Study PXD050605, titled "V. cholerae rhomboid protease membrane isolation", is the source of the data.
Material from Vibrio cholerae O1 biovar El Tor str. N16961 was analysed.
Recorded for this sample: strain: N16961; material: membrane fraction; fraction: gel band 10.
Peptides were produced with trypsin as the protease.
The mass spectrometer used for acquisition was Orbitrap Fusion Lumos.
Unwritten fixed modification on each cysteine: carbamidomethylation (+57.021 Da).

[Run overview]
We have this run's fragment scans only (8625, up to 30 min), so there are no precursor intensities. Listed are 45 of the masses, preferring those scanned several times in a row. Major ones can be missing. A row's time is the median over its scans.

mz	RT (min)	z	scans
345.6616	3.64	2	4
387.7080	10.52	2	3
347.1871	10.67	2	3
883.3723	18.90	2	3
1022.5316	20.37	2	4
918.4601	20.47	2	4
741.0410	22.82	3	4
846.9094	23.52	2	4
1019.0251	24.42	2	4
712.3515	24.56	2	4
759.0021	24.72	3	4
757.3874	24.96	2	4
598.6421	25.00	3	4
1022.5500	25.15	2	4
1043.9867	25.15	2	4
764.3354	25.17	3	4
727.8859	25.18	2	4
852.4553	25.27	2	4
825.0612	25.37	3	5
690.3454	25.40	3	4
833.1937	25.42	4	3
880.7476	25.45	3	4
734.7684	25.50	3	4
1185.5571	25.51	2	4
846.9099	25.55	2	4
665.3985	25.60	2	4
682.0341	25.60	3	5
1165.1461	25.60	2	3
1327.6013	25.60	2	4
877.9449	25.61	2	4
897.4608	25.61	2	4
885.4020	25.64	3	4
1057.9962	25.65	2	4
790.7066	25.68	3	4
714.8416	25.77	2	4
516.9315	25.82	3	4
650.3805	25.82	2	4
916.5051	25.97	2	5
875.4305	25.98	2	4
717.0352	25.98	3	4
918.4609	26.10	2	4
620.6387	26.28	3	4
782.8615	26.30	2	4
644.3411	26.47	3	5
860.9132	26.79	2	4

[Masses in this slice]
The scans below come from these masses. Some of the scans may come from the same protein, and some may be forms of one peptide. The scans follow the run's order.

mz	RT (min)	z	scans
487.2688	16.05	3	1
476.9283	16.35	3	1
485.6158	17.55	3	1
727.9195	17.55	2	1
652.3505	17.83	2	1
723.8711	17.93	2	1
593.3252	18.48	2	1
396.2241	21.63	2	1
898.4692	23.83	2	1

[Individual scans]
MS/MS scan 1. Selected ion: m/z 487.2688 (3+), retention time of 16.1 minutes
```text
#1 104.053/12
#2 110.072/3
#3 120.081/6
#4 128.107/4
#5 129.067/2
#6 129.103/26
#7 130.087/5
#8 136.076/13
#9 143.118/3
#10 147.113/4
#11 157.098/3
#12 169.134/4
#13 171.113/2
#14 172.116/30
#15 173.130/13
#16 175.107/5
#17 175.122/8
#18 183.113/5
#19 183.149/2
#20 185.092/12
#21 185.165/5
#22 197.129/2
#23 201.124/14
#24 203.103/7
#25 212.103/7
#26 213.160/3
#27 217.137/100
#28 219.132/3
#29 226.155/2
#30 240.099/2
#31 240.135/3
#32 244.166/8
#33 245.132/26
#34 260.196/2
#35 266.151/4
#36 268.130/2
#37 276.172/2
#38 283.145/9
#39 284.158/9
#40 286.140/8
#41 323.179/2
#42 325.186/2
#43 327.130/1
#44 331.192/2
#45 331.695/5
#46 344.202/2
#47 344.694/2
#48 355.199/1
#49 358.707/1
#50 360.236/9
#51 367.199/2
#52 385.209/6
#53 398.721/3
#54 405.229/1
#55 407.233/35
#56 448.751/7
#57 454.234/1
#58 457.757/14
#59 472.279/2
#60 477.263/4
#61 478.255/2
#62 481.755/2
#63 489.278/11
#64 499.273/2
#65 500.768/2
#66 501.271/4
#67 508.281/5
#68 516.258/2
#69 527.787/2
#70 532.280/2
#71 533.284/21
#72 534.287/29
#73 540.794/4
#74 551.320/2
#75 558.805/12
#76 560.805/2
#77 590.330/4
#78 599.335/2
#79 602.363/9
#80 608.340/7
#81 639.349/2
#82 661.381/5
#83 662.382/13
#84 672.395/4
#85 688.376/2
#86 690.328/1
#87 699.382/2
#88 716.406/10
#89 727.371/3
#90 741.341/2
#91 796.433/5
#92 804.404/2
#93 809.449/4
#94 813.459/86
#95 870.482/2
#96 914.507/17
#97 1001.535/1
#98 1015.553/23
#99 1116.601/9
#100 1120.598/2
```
Putative peptide: MIVTTTPNIEGKR (confidence 99%)
Peak identities: imm M 104.053 | int(VT-28) 173.130 | int(TT-28) 175.107 | int(VT-18) 183.113 | int(TT-18) 185.092 | int(IV-28) 185.165 | int(VT) 201.124 | int(TT) 203.103 | int(PN) 212.103 | int(IV) 213.160 | a2 217.137 | b2 245.132 | int(PNI) 325.186 | b3 344.202 | y6(2+) 358.707 | y3 360.236 | y7-17(2+) 398.721 | y7(2+) 407.233 | y8-18(2+) 448.751 | int(PNIE) 454.234 | y8(2+) 457.757 | y4 489.278 | y9-18(2+) 499.273 | y9(2+) 508.281 | y10(2+) 558.805 | y11-18(2+) 599.335 | y5 602.363 | y11(2+) 608.340 | int(PNIEGK) 639.349 | y6-17 699.382 | y6 716.406 | y7-17 796.433 | y7 813.459 | y8 914.507 | y9 1015.553 | y10 1116.601

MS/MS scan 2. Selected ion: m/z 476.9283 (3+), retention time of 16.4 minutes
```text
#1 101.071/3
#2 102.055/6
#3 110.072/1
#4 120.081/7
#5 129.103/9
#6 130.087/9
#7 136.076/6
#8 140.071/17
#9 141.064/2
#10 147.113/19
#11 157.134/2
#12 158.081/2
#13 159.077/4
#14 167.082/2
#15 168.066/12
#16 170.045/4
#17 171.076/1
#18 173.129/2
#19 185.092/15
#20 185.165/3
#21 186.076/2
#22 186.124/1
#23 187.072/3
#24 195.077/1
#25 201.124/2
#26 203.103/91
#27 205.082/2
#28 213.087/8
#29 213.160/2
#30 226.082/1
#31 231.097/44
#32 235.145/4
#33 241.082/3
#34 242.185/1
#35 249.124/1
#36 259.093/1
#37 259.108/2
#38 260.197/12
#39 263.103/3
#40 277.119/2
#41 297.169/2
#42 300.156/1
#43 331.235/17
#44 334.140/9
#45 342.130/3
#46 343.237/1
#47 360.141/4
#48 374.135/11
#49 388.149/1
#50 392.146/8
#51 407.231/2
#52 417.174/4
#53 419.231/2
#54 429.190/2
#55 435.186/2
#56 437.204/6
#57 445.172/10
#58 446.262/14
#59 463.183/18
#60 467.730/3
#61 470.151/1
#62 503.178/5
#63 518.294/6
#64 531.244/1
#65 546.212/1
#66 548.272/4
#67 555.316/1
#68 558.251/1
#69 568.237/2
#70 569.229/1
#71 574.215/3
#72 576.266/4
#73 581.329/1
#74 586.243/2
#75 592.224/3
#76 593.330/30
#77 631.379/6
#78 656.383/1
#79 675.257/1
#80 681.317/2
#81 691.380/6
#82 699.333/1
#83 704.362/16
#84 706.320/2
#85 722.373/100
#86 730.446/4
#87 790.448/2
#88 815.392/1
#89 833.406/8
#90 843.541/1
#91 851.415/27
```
Putative peptide: QNDEVIVLAGKDK (confidence 90%)
Peak identities: a1 101.071 | imm E 102.055 | y1-18 129.103 | y1-17 130.087 | y1 147.113 | b2-17 226.082 | b4-17 470.151 | y5 518.294 | a5 558.251 | b5-18 568.237 | b5 586.243 | y6 631.379 | b6-18 681.317 | b6 699.333 | y7 730.446
Apparently also in the isolation window: TEEFDAIK/2 at m/z 476.73, with b2 231.097 | y2 260.197 | y3 331.235 | b3 360.141 | y4 446.262 | y5 593.330 | y6 722.373 | y7 851.415

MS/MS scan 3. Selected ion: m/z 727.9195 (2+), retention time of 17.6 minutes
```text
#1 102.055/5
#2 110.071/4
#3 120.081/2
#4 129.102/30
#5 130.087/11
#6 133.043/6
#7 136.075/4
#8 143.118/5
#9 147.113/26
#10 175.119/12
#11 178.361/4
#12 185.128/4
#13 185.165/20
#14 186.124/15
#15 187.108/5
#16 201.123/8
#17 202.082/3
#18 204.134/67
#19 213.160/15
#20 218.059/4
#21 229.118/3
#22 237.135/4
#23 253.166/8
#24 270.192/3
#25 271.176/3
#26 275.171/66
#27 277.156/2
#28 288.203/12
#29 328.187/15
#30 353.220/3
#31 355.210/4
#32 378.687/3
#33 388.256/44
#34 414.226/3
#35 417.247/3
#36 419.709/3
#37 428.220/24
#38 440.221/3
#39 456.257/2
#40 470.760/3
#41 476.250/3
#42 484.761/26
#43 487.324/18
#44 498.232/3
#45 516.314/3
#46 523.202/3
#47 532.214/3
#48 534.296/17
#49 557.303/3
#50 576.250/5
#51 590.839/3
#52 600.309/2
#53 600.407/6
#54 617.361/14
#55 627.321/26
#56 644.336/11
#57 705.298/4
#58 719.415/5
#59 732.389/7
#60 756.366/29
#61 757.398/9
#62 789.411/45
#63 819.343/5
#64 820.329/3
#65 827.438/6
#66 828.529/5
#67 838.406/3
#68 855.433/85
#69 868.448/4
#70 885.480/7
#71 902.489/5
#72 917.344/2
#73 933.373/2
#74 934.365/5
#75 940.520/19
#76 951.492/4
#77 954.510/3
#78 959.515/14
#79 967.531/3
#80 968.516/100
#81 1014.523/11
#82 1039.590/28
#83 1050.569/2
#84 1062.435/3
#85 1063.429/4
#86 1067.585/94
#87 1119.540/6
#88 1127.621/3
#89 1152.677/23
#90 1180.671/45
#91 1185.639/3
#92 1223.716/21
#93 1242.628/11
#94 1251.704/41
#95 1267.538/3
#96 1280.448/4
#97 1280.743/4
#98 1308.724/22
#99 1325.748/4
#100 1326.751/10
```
Putative peptide: IRQNDEVIVLAGK (confidence 99%)
Peak identities: imm E 102.055 | y1-18 129.102 | y1-17 130.087 | y1 147.113 | int(LA) 185.128 | y2-18 186.124 | y2-17 187.108 | int(EV-28) 201.123 | y2 204.134 | int(EV) 229.118 | b2-17 253.166 | b2 270.192 | y3 275.171 | b6(2+) 378.687 | y4 388.256 | b7-17(2+) 419.709 | b7(2+) 428.220 | b8-17(2+) 476.250 | b8(2+) 484.761 | y5 487.324 | b9(2+) 534.296 | b10(2+) 590.839 | y6 600.407 | b5 627.321 | b6 756.366 | a7 827.438 | b7-17 838.406 | b7 855.433 | a8 940.520 | b8-17 951.492 | b8 968.516 | a9 1039.590 | b9 1067.585 | a10 1152.677 | b10 1180.671 | y11 1185.639 | a11 1223.716 | b11 1251.704 | b12 1308.724
Apparently also in the isolation window: LVDIEQISTTHAK/2 at m/z 727.90, with b2 213.160 | b3 328.187 | y3 355.210 | y4 456.257 | y5 557.303 | y6 644.336 | y8 885.480 | y9 1014.523 | y11 1242.628

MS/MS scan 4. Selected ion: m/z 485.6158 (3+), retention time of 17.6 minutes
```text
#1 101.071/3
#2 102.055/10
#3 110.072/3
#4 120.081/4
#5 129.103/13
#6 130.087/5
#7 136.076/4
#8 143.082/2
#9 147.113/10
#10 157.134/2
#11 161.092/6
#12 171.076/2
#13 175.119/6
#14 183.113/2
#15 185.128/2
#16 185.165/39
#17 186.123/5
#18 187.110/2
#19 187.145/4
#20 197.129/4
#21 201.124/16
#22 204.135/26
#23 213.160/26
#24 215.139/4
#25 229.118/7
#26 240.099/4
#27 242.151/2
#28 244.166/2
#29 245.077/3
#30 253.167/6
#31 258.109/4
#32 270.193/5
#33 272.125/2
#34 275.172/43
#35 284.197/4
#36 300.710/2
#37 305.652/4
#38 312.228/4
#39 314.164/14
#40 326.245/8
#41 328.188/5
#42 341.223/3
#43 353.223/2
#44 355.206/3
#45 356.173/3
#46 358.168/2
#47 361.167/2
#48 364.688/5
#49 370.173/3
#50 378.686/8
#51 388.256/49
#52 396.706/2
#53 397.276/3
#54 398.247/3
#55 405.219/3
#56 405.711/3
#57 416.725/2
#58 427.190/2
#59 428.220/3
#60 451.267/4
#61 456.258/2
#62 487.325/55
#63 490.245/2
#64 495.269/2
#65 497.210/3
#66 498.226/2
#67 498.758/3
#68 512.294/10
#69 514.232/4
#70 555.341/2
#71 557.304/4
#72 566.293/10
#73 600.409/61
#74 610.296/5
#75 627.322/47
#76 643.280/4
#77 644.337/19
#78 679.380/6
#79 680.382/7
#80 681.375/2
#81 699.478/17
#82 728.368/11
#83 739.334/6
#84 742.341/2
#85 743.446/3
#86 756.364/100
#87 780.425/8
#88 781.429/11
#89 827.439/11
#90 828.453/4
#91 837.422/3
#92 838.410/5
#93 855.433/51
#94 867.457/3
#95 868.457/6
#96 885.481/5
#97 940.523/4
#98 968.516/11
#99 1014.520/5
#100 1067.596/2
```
Same neutral mass as scan 3, in a different charge state and at about the same time. Shared peaks include scan 3's b8, b9, y1, y2, y3, y4, y5 and y6.
Putative peptide: IRQNDEVIVLAGK (confidence 99%)
Peak identities: imm Q 101.071 | imm E 102.055 | y1-18 129.103 | y1-17 130.087 | y1 147.113 | int(LA-28) 157.134 | int(LA) 185.128 | y2-18 186.123 | y2-17 187.110 | int(EV-28) 201.124 | y2 204.135 | int(EV) 229.118 | int(LAG) 242.151 | y5(2+) 244.166 | int(DE) 245.077 | b2-17 253.167 | b2 270.193 | y3 275.172 | int(VLA) 284.197 | y6(2+) 300.710 | b5-17(2+) 305.652 | int(VIV) 312.228 | b5(2+) 314.164 | int(IVL) 326.245 | b6-17(2+) 370.173 | b6(2+) 378.686 | y4 388.256 | b3 398.247 | b7(2+) 428.220 | y5 487.325 | b4-17 495.269 | b4 512.294 | y6 600.409 | b5-17 610.296 | b5 627.322 | y7 699.478 | a6 728.368 | b6-17 739.334 | b6 756.364 | a7 827.439 | b7-18 837.422 | b7-17 838.410 | b7 855.433 | a8 940.523 | b8 968.516 | b9 1067.596
Apparently also in the isolation window: LVDIEQISTTHAK/3 at m/z 485.60, with b2 213.160 | b3 328.188 | y4 456.258 | y5 557.304 | y6 644.337 | y8 885.481 | y9 1014.520

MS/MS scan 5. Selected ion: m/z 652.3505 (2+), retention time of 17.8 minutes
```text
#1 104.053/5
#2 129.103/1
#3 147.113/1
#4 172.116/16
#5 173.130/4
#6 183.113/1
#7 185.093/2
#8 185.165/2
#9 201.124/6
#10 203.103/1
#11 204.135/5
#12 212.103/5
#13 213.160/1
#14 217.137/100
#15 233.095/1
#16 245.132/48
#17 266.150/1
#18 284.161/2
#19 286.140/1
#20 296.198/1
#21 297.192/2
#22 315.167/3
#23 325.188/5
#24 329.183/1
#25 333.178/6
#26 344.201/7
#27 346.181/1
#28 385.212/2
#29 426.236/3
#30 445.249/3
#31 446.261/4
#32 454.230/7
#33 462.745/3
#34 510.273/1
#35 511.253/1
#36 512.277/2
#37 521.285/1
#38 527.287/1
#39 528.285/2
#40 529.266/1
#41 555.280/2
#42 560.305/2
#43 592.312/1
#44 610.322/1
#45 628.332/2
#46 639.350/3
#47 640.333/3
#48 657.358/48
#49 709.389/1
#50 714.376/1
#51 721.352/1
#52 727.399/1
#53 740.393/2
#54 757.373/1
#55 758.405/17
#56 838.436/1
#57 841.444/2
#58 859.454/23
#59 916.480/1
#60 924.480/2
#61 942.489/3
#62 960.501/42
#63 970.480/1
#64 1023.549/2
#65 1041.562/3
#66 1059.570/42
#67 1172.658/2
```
Compared with scan 1, the neutral mass is about 156.10 Da lighter. Recurring here: that scan's b2 and b3. Shifted by that mass: that scan's y3 to 204.135 (y2 here), y4 to 333.178 (y3 here), y5 to 446.261 (y4 here), y6 to 560.305 (y5 here), y7 to 657.358 (y6 here).
Putative peptide: MIVTTTPNIEGK (confidence 99%)
Peak identities: imm M 104.053 | y1-18 129.103 | y1 147.113 | int(VT-28) 173.130 | int(VT-18) 183.113 | int(TT-18) 185.093 | int(IV-28) 185.165 | int(VT) 201.124 | int(TT) 203.103 | y2 204.135 | int(PN) 212.103 | int(IV) 213.160 | a2 217.137 | b2 245.132 | y3-18 315.167 | int(PNI) 325.188 | y6(2+) 329.183 | y3 333.178 | b3 344.201 | int(TPNI) 426.236 | b4 445.249 | y4 446.261 | int(PNIE) 454.230 | int(PNIEG) 511.253 | y10-18(2+) 521.285 | b5-18 528.285 | y5 560.305 | y6-18 639.350 | y6-17 640.333 | y6 657.358 | y7-18 740.393 | y7 758.405 | y8-18 841.444 | y8 859.454 | y9-18 942.489 | y9 960.501 | y10-18 1041.562 | y10 1059.570 | y11 1172.658

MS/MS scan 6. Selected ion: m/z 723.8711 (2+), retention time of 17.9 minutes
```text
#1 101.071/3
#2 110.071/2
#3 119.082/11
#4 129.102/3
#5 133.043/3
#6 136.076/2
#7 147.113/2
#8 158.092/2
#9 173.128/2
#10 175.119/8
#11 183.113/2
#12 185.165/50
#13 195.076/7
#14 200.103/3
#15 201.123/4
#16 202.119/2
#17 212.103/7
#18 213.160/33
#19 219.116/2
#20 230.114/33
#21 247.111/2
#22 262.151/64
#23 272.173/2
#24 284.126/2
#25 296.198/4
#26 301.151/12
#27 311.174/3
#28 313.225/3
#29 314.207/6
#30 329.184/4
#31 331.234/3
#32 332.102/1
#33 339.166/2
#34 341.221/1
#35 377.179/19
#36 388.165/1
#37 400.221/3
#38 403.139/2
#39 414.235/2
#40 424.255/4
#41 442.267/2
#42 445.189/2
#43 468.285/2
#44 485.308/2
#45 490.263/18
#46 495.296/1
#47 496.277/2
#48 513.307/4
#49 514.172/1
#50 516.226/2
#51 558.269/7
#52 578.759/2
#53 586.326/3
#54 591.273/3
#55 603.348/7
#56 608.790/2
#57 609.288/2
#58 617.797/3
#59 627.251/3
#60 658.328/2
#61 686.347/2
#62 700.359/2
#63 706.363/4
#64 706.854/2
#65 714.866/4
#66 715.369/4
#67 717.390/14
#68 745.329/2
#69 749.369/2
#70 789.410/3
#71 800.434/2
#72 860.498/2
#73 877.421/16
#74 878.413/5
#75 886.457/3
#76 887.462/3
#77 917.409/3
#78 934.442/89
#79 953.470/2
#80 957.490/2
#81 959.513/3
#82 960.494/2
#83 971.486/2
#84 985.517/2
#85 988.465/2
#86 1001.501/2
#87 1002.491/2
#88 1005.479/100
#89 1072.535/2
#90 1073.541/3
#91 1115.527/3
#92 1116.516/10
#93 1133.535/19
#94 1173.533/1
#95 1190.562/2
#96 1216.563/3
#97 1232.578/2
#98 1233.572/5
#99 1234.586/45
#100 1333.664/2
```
Putative peptide: LVTQAGCNIIDSR (confidence 99%)
Peak identities: imm Q 101.071 | imm C(cam) 133.043 | y1-17 158.092 | int(VT-28) 173.128 | y1 175.119 | int(VT-18) 183.113 | a2 185.165 | int(QA) 200.103 | int(VT) 201.123 | int(TQ-28) 202.119 | int(TQ-18) 212.103 | b2 213.160 | int(TQ) 230.114 | y2 262.151 | b3-18 296.198 | int(TQA) 301.151 | int(VTQ-18) 311.174 | b3 314.207 | int(VTQ) 329.184 | int(GCN) 332.102 | int(NII) 341.221 | y3 377.179 | int(CNI) 388.165 | int(VTQA) 400.221 | int(AGCN) 403.139 | b4-18 424.255 | b4 442.267 | int(GCNI) 445.189 | a5 485.308 | y4 490.263 | b5-18 495.296 | b5-17 496.277 | b5 513.307 | y10-18(2+) 558.269 | y5-17 586.326 | y5 603.348 | y11-18(2+) 608.790 | y11-17(2+) 609.288 | y11(2+) 617.797 | y12-18(2+) 658.328 | y6-17 700.359 | prec-18(2+) 714.866 | prec-18(2+) isotope 715.369 | y6 717.390 | y7 877.421 | y8-17 917.409 | y8 934.442 | b9 957.490 | y9 1005.479 | y10-18 1115.527 | y10-17 1116.516 | y10 1133.535 | y11 1234.586 | y12 1333.664

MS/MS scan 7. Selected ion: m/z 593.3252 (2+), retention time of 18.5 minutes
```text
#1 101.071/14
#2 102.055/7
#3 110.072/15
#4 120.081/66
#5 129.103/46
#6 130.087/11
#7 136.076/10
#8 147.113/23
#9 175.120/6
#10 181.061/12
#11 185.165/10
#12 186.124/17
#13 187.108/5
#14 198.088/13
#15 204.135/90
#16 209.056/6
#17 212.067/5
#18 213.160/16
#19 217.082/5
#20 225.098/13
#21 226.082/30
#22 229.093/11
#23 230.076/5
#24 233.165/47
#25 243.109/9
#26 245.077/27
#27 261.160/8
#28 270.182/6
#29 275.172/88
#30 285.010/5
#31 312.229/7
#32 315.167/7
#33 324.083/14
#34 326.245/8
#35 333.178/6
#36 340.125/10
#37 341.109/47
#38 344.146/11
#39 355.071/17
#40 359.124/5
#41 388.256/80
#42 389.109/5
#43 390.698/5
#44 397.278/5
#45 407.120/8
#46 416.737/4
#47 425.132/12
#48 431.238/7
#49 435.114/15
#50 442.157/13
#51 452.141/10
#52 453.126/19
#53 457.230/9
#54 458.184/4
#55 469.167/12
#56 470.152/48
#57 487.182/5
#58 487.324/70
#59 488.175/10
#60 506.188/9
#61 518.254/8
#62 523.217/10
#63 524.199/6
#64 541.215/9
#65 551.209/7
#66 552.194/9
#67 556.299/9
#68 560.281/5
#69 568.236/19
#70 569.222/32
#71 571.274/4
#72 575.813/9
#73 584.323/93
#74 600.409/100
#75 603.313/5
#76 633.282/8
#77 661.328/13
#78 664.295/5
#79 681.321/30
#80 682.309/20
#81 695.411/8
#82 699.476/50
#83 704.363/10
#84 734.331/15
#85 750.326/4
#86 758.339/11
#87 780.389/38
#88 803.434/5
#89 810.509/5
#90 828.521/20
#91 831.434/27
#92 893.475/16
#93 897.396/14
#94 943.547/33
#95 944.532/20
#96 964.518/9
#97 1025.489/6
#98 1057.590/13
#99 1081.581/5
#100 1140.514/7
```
Against scan 2, the neutral mass is about 243.13 Da lighter. The peaks in common include that scan's y1. Moved by the same mass: scan 2's y5 to 275.172 (y3 here), y6 to 388.256 (y4 here), y7 to 487.324 (y5 here).
Putative peptide: QNDEVIVLAGK (confidence 99%)
Peak identities: a1 101.071 | imm E 102.055 | y1-18 129.103 | y1-17 130.087 | y1 147.113 | int(VI-28) 185.165 | y2-18 186.124 | y2-17 187.108 | y2 204.135 | int(VI) 213.160 | int(DE-28) 217.082 | b2-18 225.098 | b2-17 226.082 | int(ND) 230.076 | b2 243.109 | int(DE) 245.077 | y3 275.172 | int(VIV) 312.229 | int(IVL) 326.245 | b3-18 340.125 | b3-17 341.109 | int(DEV) 344.146 | y4 388.256 | int(DEVI) 457.230 | b4-18 469.167 | b4-17 470.152 | b4 487.182 | y5 487.324 | b5-18 568.236 | b5-17 569.222 | prec-18(2+) 584.323 | y6 600.409 | b6-18 681.321 | b6-17 682.309 | y7 699.476 | b7-18 780.389 | y8-18 810.509 | y8 828.521 | b8-18 893.475 | y9 943.547 | b9-18 964.518 | y10 1057.590
Apparently also in the isolation window: FINNFDKYTDNAEGK/3 at m/z 592.61, with b2 261.160 | y3 333.178 | y5 518.254 | y6 633.282 | y7 734.331 | y8 897.396 | y9 1025.489 | y10 1140.514

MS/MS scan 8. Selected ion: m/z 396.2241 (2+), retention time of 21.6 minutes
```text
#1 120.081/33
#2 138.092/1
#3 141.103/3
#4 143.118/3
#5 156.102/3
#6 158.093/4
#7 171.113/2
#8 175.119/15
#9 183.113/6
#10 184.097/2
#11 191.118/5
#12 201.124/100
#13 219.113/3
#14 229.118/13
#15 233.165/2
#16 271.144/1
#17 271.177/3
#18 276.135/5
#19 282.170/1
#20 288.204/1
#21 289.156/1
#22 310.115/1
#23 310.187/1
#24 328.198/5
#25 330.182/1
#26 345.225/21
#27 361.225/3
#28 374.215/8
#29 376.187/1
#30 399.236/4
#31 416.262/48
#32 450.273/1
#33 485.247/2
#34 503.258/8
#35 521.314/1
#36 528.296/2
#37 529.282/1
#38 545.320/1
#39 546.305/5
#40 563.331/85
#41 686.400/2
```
Putative peptide: DLFAGIR (confidence 99%)
Peak identities: imm F 120.081 | int(GI-28) 143.118 | y1-17 158.093 | int(GI) 171.113 | y1 175.119 | int(FA-28) 191.118 | a2 201.124 | int(FA) 219.113 | b2 229.118 | y2-17 271.177 | int(FAG) 276.135 | y5(2+) 282.170 | y2 288.204 | y3-17 328.198 | y3 345.225 | b3 376.187 | y4-17 399.236 | y4 416.262 | y5-17 546.305 | y5 563.331

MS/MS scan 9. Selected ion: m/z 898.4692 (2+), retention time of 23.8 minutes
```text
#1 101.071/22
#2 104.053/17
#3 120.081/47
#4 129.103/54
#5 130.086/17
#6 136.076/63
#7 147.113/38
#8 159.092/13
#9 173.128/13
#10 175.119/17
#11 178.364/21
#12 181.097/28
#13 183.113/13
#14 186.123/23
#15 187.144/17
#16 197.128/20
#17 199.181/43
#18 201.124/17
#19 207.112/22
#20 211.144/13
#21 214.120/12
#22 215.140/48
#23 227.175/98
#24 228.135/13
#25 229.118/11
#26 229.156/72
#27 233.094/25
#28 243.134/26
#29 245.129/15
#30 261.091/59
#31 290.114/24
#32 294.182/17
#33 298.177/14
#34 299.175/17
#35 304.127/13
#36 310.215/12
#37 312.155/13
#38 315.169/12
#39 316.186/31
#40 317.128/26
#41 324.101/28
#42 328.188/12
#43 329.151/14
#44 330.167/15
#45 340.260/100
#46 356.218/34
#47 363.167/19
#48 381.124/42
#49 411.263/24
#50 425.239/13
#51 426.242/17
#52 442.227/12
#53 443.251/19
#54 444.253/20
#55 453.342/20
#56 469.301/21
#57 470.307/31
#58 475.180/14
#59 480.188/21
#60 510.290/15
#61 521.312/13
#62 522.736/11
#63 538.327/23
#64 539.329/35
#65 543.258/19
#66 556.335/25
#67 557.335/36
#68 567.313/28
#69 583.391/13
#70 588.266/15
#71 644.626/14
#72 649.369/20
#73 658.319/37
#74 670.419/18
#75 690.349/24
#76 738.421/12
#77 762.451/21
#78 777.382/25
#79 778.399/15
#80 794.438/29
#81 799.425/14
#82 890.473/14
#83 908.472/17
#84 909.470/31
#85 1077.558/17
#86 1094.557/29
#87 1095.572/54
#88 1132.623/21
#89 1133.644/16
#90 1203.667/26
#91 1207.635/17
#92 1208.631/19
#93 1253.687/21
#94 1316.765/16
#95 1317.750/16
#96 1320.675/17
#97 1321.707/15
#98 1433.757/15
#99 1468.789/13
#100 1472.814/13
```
Putative peptide: YCGVIAGEAILGANIFK (confidence 90%)
Peak identities: imm F 120.081 | y1-18 129.103 | y1-17 130.086 | imm Y 136.076 | y1 147.113 | y2 294.182 | b2 324.101 | b3 381.124 | b4 480.188 | y4 521.312 | y6 649.369 | y7 762.451 | y11 1132.623 | y12 1203.667 | y13 1316.765
Apparently also in the isolation window: MEVDLLWNGGIGTYVK/2 at m/z 897.96, with b2 261.091 | y4 510.290 | y5 567.313 | b5 588.266 | y8 794.438 | y10 1094.557

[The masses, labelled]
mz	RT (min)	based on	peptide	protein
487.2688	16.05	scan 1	MIVTTTPNIEGKR	VC0395_0288 (or a close relative)
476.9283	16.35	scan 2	QNDEVIVLAGKDK	rplX
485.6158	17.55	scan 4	IRQNDEVIVLAGK	rplX
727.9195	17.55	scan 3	IRQNDEVIVLAGK	rplX
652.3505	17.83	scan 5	MIVTTTPNIEGK	VC0395_0288 (or a close relative)
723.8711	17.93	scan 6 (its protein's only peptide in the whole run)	LVTQAGCNIIDSR	Glycine cleavage system transcriptional repressor (Q9KQ45) (rests on one peptide)
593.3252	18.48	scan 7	QNDEVIVLAGK	rplX
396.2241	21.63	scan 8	DLFAGIR	VC0395_0288
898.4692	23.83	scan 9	YCGVIAGEAILGANIFK	VC0395_0288 (or a close relative)

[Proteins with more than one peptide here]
- Scans 1, 5, 8 and 9: 4 peptides of UPF0145 protein VC0395_0288/VC395_A0976 (VC0395_0288, A5F0W1). These scans cover residues 1-13 and 17-40 of its 106 residues. 3 of the peptides could also come from a close relative.
- Scans 2, 3, 4 and 7: 3 peptides of Large ribosomal subunit protein uL24 (rplX, Q9KNZ5). These scans cover residues 5-19 of its 105 residues.